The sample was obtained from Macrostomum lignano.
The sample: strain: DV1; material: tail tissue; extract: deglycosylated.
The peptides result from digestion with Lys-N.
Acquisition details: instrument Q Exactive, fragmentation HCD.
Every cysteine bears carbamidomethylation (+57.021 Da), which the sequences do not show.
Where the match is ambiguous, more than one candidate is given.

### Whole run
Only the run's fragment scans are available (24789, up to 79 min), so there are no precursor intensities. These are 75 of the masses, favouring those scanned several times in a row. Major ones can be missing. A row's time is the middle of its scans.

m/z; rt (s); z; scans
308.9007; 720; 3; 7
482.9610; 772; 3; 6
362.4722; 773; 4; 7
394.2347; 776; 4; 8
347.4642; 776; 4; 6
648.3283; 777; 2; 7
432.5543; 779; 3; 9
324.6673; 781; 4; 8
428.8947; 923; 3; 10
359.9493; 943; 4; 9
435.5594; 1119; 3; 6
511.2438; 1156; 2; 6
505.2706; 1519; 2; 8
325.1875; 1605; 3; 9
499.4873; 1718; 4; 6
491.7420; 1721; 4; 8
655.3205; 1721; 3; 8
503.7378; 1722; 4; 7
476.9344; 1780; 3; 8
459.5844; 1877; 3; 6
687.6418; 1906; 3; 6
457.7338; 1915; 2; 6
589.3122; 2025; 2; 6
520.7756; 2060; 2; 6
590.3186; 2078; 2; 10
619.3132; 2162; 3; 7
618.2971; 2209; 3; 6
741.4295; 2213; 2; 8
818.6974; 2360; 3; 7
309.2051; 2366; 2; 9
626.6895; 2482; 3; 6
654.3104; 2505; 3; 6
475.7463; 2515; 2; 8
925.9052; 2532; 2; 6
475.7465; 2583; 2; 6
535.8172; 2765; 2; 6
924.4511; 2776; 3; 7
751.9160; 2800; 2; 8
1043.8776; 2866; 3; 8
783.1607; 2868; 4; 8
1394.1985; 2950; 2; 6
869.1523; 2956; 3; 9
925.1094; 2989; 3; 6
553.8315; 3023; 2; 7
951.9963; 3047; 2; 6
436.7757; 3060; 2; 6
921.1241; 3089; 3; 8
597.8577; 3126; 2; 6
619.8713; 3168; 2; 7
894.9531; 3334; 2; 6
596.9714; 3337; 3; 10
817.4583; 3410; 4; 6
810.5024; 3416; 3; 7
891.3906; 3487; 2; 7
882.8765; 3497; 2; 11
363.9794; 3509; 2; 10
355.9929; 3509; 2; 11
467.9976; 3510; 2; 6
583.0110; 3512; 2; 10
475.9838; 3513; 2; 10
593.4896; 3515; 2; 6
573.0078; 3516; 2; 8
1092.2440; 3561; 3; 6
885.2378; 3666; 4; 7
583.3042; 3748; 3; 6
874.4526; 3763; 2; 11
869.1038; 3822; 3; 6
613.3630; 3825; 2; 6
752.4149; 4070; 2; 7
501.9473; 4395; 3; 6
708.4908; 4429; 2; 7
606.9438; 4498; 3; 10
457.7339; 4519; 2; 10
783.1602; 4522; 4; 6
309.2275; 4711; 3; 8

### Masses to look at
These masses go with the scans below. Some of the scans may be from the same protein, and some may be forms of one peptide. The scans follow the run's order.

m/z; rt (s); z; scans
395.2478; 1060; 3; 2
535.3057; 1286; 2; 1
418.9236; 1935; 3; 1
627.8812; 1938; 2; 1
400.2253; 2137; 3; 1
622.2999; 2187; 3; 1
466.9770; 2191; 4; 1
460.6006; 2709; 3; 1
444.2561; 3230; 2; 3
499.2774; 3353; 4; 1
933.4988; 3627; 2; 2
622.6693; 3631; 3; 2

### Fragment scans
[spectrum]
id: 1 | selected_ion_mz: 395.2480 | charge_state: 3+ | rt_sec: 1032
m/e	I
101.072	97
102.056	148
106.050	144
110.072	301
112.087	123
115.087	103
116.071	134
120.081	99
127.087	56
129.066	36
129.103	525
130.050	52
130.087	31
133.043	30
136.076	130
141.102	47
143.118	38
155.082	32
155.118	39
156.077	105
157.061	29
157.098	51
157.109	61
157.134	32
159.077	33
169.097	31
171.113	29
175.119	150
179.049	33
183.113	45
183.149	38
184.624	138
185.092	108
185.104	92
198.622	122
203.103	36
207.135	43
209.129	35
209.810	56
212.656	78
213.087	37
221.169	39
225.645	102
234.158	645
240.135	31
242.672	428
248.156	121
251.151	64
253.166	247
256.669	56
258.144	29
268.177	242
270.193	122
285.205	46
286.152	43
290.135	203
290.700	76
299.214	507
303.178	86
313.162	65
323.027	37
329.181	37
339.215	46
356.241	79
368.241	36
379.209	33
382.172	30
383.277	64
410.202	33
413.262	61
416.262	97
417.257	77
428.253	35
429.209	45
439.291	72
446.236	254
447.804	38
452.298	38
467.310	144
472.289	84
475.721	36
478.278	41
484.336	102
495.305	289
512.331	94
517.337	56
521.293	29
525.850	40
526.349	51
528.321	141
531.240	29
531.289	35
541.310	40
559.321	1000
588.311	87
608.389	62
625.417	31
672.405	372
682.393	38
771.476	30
Candidates:
1. KRQVLLRPSS (very high)
Fragment ions:
106.05  y(1) +S
290.14  y(3) +PS
446.24  y(4) +R
559.32  y(5) +L
672.41  y(6) +L
771.48  y(7) +V
528.32  y(9)(2+) +RQ
285.21  b(2) +KR
413.26  b(3) +Q
207.14  b(3)(2+)
512.33  b(4) +V
256.67  b(4)(2+)
625.42  b(5) +L
447.80  b(7)(2+) +LR
429.21  y(4)-17
541.31  y(5)-18
268.18  b(2)-17
198.62  b(3)-17(2+)
495.31  b(4)-17
248.16  b(4)-17(2+)
608.39  b(5)-17
439.29  b(7)-17(2+)
484.34  a(4)
383.28  int. LLR
101.07  imm(Q)
112.09  imm(R-17)

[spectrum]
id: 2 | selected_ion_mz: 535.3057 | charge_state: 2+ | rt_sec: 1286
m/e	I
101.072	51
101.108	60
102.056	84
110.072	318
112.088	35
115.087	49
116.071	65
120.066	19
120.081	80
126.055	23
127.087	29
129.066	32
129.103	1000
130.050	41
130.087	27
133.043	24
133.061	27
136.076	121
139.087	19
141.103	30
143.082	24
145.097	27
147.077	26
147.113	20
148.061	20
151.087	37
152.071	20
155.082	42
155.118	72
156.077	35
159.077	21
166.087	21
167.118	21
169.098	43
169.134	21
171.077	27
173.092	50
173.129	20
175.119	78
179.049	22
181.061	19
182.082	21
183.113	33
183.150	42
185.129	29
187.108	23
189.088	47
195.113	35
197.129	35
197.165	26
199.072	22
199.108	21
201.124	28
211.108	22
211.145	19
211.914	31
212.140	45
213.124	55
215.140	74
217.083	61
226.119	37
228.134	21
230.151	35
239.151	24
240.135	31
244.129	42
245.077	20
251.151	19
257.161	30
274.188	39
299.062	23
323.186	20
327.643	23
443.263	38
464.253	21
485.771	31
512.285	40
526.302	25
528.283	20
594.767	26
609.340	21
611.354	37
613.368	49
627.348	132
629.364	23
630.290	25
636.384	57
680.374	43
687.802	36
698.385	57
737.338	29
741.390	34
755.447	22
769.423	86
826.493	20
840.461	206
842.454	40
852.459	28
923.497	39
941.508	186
Candidates:
1. KADALAQKQP (moderate)
2. KADALQAKQP (very low)
Two adjacent residues could be the other way round.
Fragment ions (top candidate):
116.07  y(1) +P
244.13  y(2) +Q
755.45  y(7)
941.51  y(9) +AD
698.39  b(7)
826.49  b(8) +K
226.12  y(2)-18
852.46  y(8)-18
923.50  y(9)-18
183.11  b(2)-17
680.37  b(7)-18
101.11  a(1)
526.30  precursor-18(2+)
101.07  imm(Q)

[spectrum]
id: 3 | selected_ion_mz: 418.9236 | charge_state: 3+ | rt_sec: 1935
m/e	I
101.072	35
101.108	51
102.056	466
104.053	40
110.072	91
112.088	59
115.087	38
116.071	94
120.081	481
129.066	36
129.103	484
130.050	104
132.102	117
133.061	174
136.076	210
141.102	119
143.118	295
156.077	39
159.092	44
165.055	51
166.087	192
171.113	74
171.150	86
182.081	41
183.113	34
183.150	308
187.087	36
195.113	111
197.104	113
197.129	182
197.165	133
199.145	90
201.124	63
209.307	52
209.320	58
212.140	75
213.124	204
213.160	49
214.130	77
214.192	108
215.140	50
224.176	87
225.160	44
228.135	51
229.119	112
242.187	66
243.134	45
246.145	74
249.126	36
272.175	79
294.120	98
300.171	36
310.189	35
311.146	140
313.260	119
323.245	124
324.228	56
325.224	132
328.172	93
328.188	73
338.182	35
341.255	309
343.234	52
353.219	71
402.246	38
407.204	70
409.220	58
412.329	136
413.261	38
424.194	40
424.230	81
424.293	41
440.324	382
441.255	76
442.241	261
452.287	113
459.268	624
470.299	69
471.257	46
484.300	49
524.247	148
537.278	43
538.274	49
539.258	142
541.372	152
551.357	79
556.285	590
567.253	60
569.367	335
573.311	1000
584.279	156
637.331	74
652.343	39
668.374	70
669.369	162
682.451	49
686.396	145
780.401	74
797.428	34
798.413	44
Candidates:
1. KIVVELNGRLN (very high)
Fragment ions:
133.06  y(1) +N
246.15  y(2) +L
402.25  y(3) +R
459.27  y(4) +G
573.31  y(5) +N
686.40  y(6) +L
242.19  b(2) +KI
341.26  b(3) +V
440.32  b(4) +V
569.37  b(5) +E
682.45  b(6) +L
228.14  y(2)-18
229.12  y(2)-17
441.26  y(4)-18
442.24  y(4)-17
556.29  y(5)-17
669.37  y(6)-17
797.43  y(7)-18
798.41  y(7)-17
224.18  b(2)-18
225.16  b(2)-17
323.25  b(3)-18
324.23  b(3)-17
551.36  b(5)-18
101.11  a(1)
214.19  a(2)
313.26  a(3)
412.33  a(4)
541.37  a(5)
328.17  int. NGR
328.19  int. VVE
102.06  imm(E)
112.09  imm(R-17)

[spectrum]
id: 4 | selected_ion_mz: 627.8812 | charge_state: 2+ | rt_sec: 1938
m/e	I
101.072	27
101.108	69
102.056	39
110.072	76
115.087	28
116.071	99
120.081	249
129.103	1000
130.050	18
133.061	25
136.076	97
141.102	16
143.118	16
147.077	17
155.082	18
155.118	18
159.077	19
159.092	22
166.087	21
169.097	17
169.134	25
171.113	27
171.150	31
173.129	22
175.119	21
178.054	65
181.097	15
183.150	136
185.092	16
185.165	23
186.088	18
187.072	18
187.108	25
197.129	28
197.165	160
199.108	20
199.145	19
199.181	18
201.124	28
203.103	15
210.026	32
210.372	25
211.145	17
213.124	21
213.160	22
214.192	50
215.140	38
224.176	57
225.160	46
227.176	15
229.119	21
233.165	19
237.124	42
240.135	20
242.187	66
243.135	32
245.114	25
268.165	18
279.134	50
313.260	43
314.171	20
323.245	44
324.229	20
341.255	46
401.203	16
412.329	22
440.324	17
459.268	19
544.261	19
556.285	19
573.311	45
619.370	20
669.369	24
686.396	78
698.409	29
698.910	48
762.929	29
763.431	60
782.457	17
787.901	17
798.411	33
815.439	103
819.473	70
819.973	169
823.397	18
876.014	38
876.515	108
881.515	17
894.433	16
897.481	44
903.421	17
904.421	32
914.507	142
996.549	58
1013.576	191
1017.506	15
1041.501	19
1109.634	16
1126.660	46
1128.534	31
The same neutral mass as scan 3, at another charge and at about the same time. The peaks in common include scan 3's b(2), b(3), b(4), y(1), y(4), y(5) and y(6).
Candidates:
1. KIVVELNGRLN (very high)
Fragment ions:
133.06  y(1) +N
459.27  y(4) +GRL
573.31  y(5) +N
686.40  y(6) +L
815.44  y(7) +E
914.51  y(8) +V
1013.58  y(9) +V
1126.66  y(10) +I
242.19  b(2) +KI
341.26  b(3) +V
440.32  b(4) +V
229.12  y(2)-17
556.29  y(5)-17
669.37  y(6)-17
798.41  y(7)-17
897.48  y(8)-17
996.55  y(9)-17
1109.63  y(10)-17
224.18  b(2)-18
225.16  b(2)-17
323.25  b(3)-18
324.23  b(3)-17
101.11  a(1)
214.19  a(2)
313.26  a(3)
412.33  a(4)
619.37  precursor-17(2+)
102.06  imm(E)

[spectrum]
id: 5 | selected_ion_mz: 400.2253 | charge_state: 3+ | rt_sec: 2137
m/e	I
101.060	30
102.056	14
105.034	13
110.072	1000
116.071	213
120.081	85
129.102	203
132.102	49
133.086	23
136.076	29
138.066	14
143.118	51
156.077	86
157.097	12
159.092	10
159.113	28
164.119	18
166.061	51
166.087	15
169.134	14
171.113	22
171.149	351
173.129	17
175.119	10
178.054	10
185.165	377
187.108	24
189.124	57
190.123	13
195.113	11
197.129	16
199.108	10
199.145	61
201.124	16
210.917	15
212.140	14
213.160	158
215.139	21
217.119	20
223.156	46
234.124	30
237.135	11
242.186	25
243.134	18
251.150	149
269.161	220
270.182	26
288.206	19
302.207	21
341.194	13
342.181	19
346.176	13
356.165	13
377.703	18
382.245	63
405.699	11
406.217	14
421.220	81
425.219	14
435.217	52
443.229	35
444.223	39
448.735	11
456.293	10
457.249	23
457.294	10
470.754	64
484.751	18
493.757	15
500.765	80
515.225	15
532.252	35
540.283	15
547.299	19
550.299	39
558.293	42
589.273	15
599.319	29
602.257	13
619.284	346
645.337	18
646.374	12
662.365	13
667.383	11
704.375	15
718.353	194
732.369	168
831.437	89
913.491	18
Candidates:
1. VVSPRYDIHL (high)
Fragment ions:
132.10  y(1) +L
269.16  y(2) +H
382.25  y(3) +I
913.49  y(7)
457.25  y(7)(2+)
500.77  y(8)(2+) +S
550.30  y(9)(2+) +V
199.15  b(2) +VV
251.15  y(2)-18
448.74  y(7)-17(2+)
171.15  a(2)
341.19  int. SPR
532.25  int. PRYD
645.34  int. PRYDI
110.07  imm(H)
136.08  imm(Y)

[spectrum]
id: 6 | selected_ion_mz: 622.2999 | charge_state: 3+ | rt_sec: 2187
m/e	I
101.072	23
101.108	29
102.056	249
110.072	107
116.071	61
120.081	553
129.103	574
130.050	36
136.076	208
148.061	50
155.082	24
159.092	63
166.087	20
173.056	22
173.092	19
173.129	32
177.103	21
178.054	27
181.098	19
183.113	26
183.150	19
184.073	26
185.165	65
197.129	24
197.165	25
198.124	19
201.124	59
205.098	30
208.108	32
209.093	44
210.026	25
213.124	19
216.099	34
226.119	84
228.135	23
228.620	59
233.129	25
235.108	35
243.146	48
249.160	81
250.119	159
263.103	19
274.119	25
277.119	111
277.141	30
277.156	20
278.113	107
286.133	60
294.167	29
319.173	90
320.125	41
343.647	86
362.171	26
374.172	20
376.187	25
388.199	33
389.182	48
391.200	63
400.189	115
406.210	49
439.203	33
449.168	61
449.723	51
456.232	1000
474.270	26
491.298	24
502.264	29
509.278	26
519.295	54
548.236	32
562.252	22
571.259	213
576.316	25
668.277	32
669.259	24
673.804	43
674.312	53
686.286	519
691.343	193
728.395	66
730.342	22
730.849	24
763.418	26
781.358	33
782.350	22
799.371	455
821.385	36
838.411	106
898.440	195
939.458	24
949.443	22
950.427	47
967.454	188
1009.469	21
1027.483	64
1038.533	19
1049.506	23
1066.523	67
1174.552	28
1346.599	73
Candidates:
1. KNYIGDFEVIDDHRSG (very high)
Fragment ions:
319.17  y(3) +RSG
456.23  y(4) +H
228.62  y(4)(2+)
571.26  y(5) +D
286.13  y(5)(2+)
686.29  y(6) +D
343.65  y(6)(2+)
799.37  y(7) +I
400.19  y(7)(2+)
898.44  y(8) +V
449.72  y(8)(2+)
1027.48  y(9) +E
1174.55  y(10) +F
1346.60  y(12) +GD
673.80  y(12)(2+)
730.34  y(13)(2+) +I
243.15  b(2) +KN
406.21  b(3) +Y
519.30  b(4) +I
576.32  b(5) +G
691.34  b(6) +D
838.41  b(7) +F
967.45  b(8) +E
1066.52  b(9) +V
439.20  y(4)-17
668.28  y(6)-18
669.26  y(6)-17
781.36  y(7)-18
782.35  y(7)-17
1009.47  y(9)-18
226.12  b(2)-17
388.20  b(3)-18
389.18  b(3)-17
502.26  b(4)-17
674.31  b(6)-17
821.39  b(7)-17
949.44  b(8)-18
950.43  b(8)-17
1049.51  b(9)-17
101.11  a(1)
491.30  a(4)
939.46  a(8)
1038.53  a(9)
173.06  int. GD
235.11  int. DF-28
249.16  int. YI-28
250.12  int. NY-28
263.10  int. DF
277.12  int. FE
277.16  int. YI
278.11  int. NY
294.17  int. HR
320.13  int. GDF
376.19  int. FEV
391.20  int. NYI
449.17  int. GDFE
102.06  imm(E)
110.07  imm(H)
120.08  imm(F)
136.08  imm(Y)
730.85  y(13)(2+) M+1

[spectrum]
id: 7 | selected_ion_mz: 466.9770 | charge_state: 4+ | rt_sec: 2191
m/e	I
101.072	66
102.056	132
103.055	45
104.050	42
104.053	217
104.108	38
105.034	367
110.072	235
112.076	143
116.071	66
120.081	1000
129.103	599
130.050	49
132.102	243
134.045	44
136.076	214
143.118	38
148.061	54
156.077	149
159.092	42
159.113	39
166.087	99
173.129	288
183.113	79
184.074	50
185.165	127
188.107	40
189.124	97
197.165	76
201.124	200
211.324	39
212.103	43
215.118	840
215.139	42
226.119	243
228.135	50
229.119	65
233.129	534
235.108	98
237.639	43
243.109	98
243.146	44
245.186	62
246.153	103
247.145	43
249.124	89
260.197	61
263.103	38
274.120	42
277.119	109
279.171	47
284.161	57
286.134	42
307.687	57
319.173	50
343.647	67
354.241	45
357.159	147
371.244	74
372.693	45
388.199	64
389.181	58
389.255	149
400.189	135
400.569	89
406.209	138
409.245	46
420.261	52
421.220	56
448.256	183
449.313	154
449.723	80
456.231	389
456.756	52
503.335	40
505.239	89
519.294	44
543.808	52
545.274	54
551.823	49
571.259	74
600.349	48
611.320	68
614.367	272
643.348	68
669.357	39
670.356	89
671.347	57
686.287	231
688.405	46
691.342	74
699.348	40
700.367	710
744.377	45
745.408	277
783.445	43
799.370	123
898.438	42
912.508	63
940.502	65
The same neutral mass as scan 6, at another charge and at about the same time. Shared peaks include scan 6's y(5), y(5)(2+), y(6), y(6)(2+), y(7), y(7)(2+), y(8) and y(8)(2+).
Candidates:
1. KNYIGDFEVIDDHRSG (very high)
Fragment ions:
319.17  y(3) +RSG
456.23  y(4) +H
571.26  y(5) +D
286.13  y(5)(2+)
686.29  y(6) +D
343.65  y(6)(2+)
799.37  y(7) +I
400.19  y(7)(2+)
898.44  y(8) +V
449.72  y(8)(2+)
243.15  b(2) +KN
406.21  b(3) +Y
519.29  b(4) +I
691.34  b(6) +GD
505.24  y(9)-18(2+)
226.12  b(2)-17
388.20  b(3)-18
389.18  b(3)-17
102.06  imm(E)
110.07  imm(H)
120.08  imm(F)
136.08  imm(Y)

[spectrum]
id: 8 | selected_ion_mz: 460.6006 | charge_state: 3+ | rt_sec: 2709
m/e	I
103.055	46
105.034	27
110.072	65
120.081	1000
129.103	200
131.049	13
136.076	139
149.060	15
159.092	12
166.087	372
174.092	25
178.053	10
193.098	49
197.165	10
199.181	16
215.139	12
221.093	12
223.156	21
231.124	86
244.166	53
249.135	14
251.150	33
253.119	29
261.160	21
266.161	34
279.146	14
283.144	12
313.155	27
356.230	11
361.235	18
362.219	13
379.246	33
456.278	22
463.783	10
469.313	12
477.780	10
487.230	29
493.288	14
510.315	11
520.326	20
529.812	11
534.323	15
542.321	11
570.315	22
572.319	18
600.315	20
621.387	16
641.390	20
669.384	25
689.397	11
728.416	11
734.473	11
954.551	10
Candidates:
1. KHLGGKILGYFF (very high)
Fragment ions:
166.09  y(1) +F
313.16  y(2) +F
266.16  b(2) +KH
379.25  b(3) +L
493.29  b(5) +GG
621.39  b(6) +K
734.47  b(7) +I
534.32  b(10)(2+) +LGY
249.14  b(2)-17
361.24  b(3)-18
362.22  b(3)-17
193.10  int. GY-28
221.09  int. GY
223.16  int. HL-28
251.15  int. HL
356.23  int. LGGK
110.07  imm(H)
120.08  imm(F)
136.08  imm(Y)

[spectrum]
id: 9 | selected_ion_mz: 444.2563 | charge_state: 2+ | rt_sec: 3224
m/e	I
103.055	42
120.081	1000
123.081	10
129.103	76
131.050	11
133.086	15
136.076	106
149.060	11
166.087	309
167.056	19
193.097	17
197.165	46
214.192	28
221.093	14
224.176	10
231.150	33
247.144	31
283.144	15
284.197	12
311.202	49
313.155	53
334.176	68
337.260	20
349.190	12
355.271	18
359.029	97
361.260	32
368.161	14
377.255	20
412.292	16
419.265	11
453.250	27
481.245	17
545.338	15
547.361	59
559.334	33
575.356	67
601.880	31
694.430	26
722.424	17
Candidates:
1. KILGYFF (very high)
Fragment ions:
166.09  y(1) +F
313.16  y(2) +F
355.27  b(3) +KIL
412.29  b(4) +G
575.36  b(5) +Y
722.42  b(6) +F
224.18  b(2)-18
337.26  b(3)-18
214.19  a(2)
547.36  a(5)
694.43  a(6)
193.10  int. GY-28
221.09  int. GY
284.20  int. ILG
334.18  int. LGY
368.16  int. GYF
481.25  int. LGYF
120.08  imm(F)
136.08  imm(Y)

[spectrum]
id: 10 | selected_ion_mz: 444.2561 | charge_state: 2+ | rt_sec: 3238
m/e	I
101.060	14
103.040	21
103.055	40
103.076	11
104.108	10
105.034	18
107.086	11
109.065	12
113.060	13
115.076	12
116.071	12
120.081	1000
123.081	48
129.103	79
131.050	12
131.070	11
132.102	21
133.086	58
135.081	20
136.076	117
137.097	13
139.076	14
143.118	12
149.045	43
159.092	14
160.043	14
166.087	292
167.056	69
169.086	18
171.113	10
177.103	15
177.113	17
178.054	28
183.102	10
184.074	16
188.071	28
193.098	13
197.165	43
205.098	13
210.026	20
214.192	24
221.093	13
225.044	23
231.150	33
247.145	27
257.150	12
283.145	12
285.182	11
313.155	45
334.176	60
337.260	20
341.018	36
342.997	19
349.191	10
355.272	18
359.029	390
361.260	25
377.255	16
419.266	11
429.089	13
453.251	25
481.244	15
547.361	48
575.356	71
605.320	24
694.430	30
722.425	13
Same precursor as scan 9 and at about the same time. Recurring here: that scan's b(3), b(5), b(6), y(1) and y(2).
Candidates:
1. KILGYFF (moderate)
Fragment ions:
166.09  y(1) +F
313.16  y(2) +F
355.27  b(3) +KIL
575.36  b(5) +GY
722.43  b(6) +F
337.26  b(3)-18
214.19  a(2)
547.36  a(5)
694.43  a(6)
143.12  int. LG-28
171.11  int. LG
193.10  int. GY-28
221.09  int. GY
334.18  int. LGY
481.24  int. LGYF
120.08  imm(F)
136.08  imm(Y)

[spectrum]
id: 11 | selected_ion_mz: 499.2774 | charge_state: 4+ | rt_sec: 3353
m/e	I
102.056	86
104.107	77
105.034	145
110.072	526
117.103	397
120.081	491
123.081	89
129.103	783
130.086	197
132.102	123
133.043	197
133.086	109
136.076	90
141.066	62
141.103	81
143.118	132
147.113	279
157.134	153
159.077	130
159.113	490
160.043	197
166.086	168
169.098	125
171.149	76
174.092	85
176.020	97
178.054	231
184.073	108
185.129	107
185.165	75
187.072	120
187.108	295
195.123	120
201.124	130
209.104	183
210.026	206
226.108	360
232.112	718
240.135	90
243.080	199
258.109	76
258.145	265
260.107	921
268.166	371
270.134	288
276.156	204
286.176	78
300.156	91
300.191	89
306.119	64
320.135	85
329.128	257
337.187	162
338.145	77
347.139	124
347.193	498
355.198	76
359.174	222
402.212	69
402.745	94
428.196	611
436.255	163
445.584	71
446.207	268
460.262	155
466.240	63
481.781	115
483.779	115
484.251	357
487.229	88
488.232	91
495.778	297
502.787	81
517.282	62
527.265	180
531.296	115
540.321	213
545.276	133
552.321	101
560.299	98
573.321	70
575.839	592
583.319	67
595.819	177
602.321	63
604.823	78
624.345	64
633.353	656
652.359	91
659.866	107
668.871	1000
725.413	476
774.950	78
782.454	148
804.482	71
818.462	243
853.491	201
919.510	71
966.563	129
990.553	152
Candidates:
1. VCVSVLADALNRIVHAEK (very high)
Fragment ions:
147.11  y(1) +K
276.16  y(2) +E
347.19  y(3) +A
484.25  y(4) +H
583.32  y(5) +V
483.78  y(8)(2+) +NRI
540.32  y(9)(2+) +L
575.84  y(10)(2+) +A
633.35  y(11)(2+) +D
668.87  y(12)(2+) +A
725.41  y(13)(2+) +L
774.95  y(14)(2+) +V
818.46  y(15)(2+) +S
260.11  b(2) +VC
359.17  b(3) +V
446.21  b(4) +S
545.28  b(5) +V
129.10  y(1)-18
130.09  y(1)-17
258.15  y(2)-18
466.24  y(4)-18
624.35  y(11)-18(2+)
659.87  y(12)-18(2+)
428.20  b(4)-18
527.27  b(5)-18
232.11  a(2)
517.28  a(5)
157.13  int. LA-28
159.08  int. AD-28
159.11  int. VS-28
169.10  int. VS-18
185.13  int. LA
187.07  int. AD
187.11  int. VS
209.10  int. HA
258.11  int. ADA
268.17  int. VSV-18
286.18  int. VSV
300.16  int. LAD
300.19  int. SVL
320.14  int. HAE-18
329.13  int. CVS-18
338.15  int. HAE
347.14  int. CVS
102.06  imm(E)
110.07  imm(H)
133.04  imm(C(cam))

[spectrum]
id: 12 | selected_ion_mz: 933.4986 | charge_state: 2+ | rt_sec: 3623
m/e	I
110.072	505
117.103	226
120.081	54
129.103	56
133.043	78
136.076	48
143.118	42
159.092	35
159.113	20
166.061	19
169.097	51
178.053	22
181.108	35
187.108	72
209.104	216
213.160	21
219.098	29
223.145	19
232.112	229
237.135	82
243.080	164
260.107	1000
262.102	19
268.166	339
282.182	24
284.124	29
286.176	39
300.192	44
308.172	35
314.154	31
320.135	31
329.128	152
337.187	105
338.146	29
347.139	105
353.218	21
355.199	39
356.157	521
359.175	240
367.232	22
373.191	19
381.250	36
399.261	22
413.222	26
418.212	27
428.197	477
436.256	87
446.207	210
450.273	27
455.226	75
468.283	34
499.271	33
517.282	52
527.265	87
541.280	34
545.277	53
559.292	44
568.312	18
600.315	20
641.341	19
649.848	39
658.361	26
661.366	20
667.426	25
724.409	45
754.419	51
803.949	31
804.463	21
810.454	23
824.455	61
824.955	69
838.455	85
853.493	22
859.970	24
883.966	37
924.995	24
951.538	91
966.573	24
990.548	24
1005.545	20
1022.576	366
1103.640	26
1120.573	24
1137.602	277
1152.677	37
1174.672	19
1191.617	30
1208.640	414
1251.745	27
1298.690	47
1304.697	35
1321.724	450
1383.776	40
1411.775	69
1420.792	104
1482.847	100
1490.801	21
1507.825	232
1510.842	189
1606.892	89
Relative to scan 11, this peptide measures about 128.10 Da lighter. Shared peaks include that scan's b(2), b(3), b(4) and b(5). Shifted by that mass, divided by the ion's charge: that scan's y(3) to 219.10 (y(2) here), y(4) to 356.16 (y(3) here), y(5) to 455.23 (y(4) here), y(13)(2+) to 661.37 (y(12)(2+) here), y(15)(2+) to 754.42 (y(14)(2+) here).
Candidates:
1. VCVSVLADALNRIVHAE (very high)
Fragment ions:
219.10  y(2) +AE
356.16  y(3) +H
455.23  y(4) +V
568.31  y(5) +I
724.41  y(6) +R
838.46  y(7) +N
951.54  y(8) +L
1022.58  y(9) +A
1137.60  y(10) +D
1208.64  y(11) +A
1321.72  y(12) +L
661.37  y(12)(2+)
1420.79  y(13) +V
1507.83  y(14) +S
754.42  y(14)(2+)
1606.89  y(15) +V
803.95  y(15)(2+)
883.97  y(16)(2+) +C
260.11  b(2) +VC
359.18  b(3) +V
446.21  b(4) +S
545.28  b(5) +V
658.36  b(6) +L
1298.69  b(12)
649.85  b(12)(2+)
1411.78  b(13) +I
1510.84  b(14) +V
824.46  b(15)(2+) +H
859.97  b(16)(2+) +A
338.15  y(3)-18
1005.55  y(9)-17
1120.57  y(10)-17
1191.62  y(11)-17
1304.70  y(12)-17
1490.80  y(14)-17
428.20  b(4)-18
527.27  b(5)-18
641.34  b(12)-17(2+)
232.11  a(2)
418.21  a(4)
517.28  a(5)
1383.78  a(13)
1482.85  a(14)
925.00  precursor-17(2+)
159.11  int. VS-28
169.10  int. VS-18
181.11  int. HA-28
187.11  int. VS
209.10  int. HA
213.16  int. VL
237.14  int. VH
268.17  int. VSV-18
282.18  int. SVL-18
286.18  int. VSV
300.19  int. SVL
308.17  int. VHA
329.13  int. CVS-18
347.14  int. CVS
399.26  int. VSVL
110.07  imm(H)
133.04  imm(C(cam))
824.96  b(15)(2+) M+1

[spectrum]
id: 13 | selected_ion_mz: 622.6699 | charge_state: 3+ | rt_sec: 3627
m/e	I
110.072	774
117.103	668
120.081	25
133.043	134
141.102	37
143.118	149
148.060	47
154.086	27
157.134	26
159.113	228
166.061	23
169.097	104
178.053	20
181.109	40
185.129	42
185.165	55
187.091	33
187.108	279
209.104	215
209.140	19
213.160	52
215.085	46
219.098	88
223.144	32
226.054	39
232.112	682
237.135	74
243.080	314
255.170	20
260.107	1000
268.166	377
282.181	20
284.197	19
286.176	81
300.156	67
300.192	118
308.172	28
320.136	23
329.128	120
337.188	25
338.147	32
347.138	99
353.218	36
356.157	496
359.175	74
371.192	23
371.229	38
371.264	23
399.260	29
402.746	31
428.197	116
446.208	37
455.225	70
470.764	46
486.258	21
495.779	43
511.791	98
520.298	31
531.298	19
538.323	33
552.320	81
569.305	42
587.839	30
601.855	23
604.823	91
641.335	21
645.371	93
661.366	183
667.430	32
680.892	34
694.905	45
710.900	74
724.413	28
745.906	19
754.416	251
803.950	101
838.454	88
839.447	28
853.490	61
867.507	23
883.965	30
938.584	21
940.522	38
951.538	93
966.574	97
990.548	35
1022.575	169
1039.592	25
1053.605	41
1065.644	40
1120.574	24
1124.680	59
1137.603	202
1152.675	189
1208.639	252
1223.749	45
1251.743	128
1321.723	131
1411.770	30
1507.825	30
The same neutral mass as scan 12, at another charge and at about the same time. Shared peaks include that scan's y(10), y(11), y(12), y(12)(2+), y(14), y(14)(2+), y(15)(2+) and y(16)(2+).
Candidates:
1. VCVSVLADALNRIVHAE (very high)
Fragment ions:
148.06  y(1) +E
219.10  y(2) +A
356.16  y(3) +H
455.23  y(4) +V
724.41  y(6) +RI
838.45  y(7) +N
951.54  y(8) +L
1022.58  y(9) +A
511.79  y(9)(2+)
1137.60  y(10) +D
569.31  y(10)(2+)
1208.64  y(11) +A
604.82  y(11)(2+)
1321.72  y(12) +L
661.37  y(12)(2+)
710.90  y(13)(2+) +V
1507.83  y(14) +S
754.42  y(14)(2+)
803.95  y(15)(2+) +V
883.97  y(16)(2+) +C
260.11  b(2) +VC
359.18  b(3) +V
446.21  b(4) +S
1411.77  b(13)
338.15  y(3)-18
1120.57  y(10)-17
745.91  y(14)-17(2+)
428.20  b(4)-18
641.34  b(12)-17(2+)
232.11  a(2)
157.13  int. LA-28
159.11  int. VS-28
169.10  int. VS-18
181.11  int. HA-28
185.13  int. LA
185.17  int. VL-28
187.11  int. VS
209.10  int. HA
209.14  int. VH-28
213.16  int. VL
237.14  int. VH
268.17  int. VSV-18
282.18  int. SVL-18
284.20  int. VLA
286.18  int. VSV
300.16  int. LAD
300.19  int. SVL
308.17  int. VHA
329.13  int. CVS-18
347.14  int. CVS
371.19  int. LADA
371.23  int. SVLA
399.26  int. VSVL
110.07  imm(H)
133.04  imm(C(cam))

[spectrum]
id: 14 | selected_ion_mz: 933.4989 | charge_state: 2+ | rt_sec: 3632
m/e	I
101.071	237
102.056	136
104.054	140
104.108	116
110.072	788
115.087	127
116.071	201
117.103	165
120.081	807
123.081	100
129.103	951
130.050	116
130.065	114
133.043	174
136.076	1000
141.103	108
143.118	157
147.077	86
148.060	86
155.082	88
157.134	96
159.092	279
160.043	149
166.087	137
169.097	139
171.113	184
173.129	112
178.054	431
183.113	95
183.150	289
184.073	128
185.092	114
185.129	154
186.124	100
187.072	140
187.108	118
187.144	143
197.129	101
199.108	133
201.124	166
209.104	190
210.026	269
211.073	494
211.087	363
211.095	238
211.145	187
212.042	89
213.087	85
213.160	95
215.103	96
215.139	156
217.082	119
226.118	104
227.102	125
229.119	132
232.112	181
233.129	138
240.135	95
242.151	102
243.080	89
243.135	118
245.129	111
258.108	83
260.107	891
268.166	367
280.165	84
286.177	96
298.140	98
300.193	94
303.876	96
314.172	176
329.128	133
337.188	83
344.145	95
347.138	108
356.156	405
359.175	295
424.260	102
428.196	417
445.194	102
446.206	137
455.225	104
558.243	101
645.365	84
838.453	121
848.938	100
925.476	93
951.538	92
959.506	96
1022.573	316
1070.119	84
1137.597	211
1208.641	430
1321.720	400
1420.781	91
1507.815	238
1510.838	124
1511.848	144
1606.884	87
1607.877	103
The same precursor as scan 12 and at about the same time. Recurring here: scan 12's y(8), y(9), y(10), y(11), y(12), y(13), y(14) and y(15).
Candidates:
1. VCVSVLADALNRIVHAE (very high)
Fragment ions:
148.06  y(1) +E
356.16  y(3) +HA
455.23  y(4) +V
838.45  y(7) +NRI
951.54  y(8) +L
1022.57  y(9) +A
1137.60  y(10) +D
1208.64  y(11) +A
1321.72  y(12) +L
1420.78  y(13) +V
1507.82  y(14) +S
1606.88  y(15) +V
260.11  b(2) +VC
359.18  b(3) +V
446.21  b(4) +S
1510.84  b(14)
130.05  y(1)-18
428.20  b(4)-18
232.11  a(2)
258.11  int. ADA
268.17  int. VSV-18
286.18  int. VSV
300.19  int. SVL
329.13  int. CVS-18
347.14  int. CVS
102.06  imm(E)
110.07  imm(H)
133.04  imm(C(cam))
1511.85  b(14) M+1
1607.88  y(15) M+1

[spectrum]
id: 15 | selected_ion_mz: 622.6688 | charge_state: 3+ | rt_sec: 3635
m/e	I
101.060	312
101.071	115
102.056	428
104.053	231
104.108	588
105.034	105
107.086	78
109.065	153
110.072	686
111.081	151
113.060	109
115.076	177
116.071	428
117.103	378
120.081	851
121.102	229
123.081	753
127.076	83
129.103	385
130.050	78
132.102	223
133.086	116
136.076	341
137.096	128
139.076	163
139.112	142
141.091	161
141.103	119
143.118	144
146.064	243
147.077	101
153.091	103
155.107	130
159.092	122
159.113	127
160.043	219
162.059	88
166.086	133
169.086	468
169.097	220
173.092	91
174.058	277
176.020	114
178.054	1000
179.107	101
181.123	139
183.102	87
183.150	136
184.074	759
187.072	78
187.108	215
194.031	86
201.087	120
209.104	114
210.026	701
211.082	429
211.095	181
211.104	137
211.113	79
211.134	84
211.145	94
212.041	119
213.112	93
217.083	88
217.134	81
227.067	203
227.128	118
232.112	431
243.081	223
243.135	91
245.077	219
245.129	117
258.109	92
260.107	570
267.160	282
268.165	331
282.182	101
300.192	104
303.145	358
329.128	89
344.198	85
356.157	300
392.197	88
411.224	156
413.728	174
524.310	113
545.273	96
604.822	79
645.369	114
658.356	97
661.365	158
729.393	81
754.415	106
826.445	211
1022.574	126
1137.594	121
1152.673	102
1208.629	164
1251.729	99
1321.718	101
Same neutral mass as scan 14, in a different charge state and at about the same time. The peaks in common include scan 14's b(2), y(3), y(9), y(10), y(11) and y(12).
Candidates:
1. VCVSVLADALNRIVHAE (high)
Fragment ions:
356.16  y(3) +HAE
1022.57  y(9)
1137.59  y(10) +D
1208.63  y(11) +A
604.82  y(11)(2+)
1321.72  y(12) +L
661.37  y(12)(2+)
754.42  y(14)(2+) +SV
260.11  b(2) +VC
545.27  b(5) +VSV
658.36  b(6) +L
729.39  b(7) +A
130.05  y(1)-18
201.09  y(2)-18
232.11  a(2)
102.06  imm(E)
110.07  imm(H)

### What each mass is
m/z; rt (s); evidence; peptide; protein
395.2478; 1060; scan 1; KRQVLLRPSS; 40S ribosomal protein S15a (A0A267GXZ8)
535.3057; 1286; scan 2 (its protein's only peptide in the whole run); KADALAQKQP (uncertain); Uncharacterized protein (A0A267ENA8), if the peptide is right (rests on one peptide)
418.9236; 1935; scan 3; KIVVELNGRLN; 40S ribosomal protein S15a (A0A267GXZ8)
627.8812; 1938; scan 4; KIVVELNGRLN; 40S ribosomal protein S15a (A0A267GXZ8)
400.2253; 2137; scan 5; VVSPRYDIHL; 40S ribosomal protein S15a (A0A267GXZ8)
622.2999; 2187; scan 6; KNYIGDFEVIDDHRSG; 40S ribosomal protein S15a (A0A267GXZ8)
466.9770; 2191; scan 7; KNYIGDFEVIDDHRSG; 40S ribosomal protein S15a (A0A267GXZ8)
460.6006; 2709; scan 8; KHLGGKILGYFF; 40S ribosomal protein S15a (A0A267GXZ8)
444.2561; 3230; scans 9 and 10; KILGYFF; 40S ribosomal protein S15a (A0A267GXZ8)
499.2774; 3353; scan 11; VCVSVLADALNRIVHAEK; 40S ribosomal protein S15a (A0A267GXZ8)
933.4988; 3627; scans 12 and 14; VCVSVLADALNRIVHAE; 40S ribosomal protein S15a (A0A267GXZ8)
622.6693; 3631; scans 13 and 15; VCVSVLADALNRIVHAE; 40S ribosomal protein S15a (A0A267GXZ8)

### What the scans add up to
- Scans 1, 3, 4, 5, 6, 7, 8, 9, 11, 12, 13, 14 and 15: 8 peptides of 40S ribosomal protein S15a (BOX15_Mlig018373g1, A0A267GXZ8). These scans cover residues 11-28, 31-40, 53-79, 83-92 and 128-139 of its 139 residues. Scan 10 may belong here too.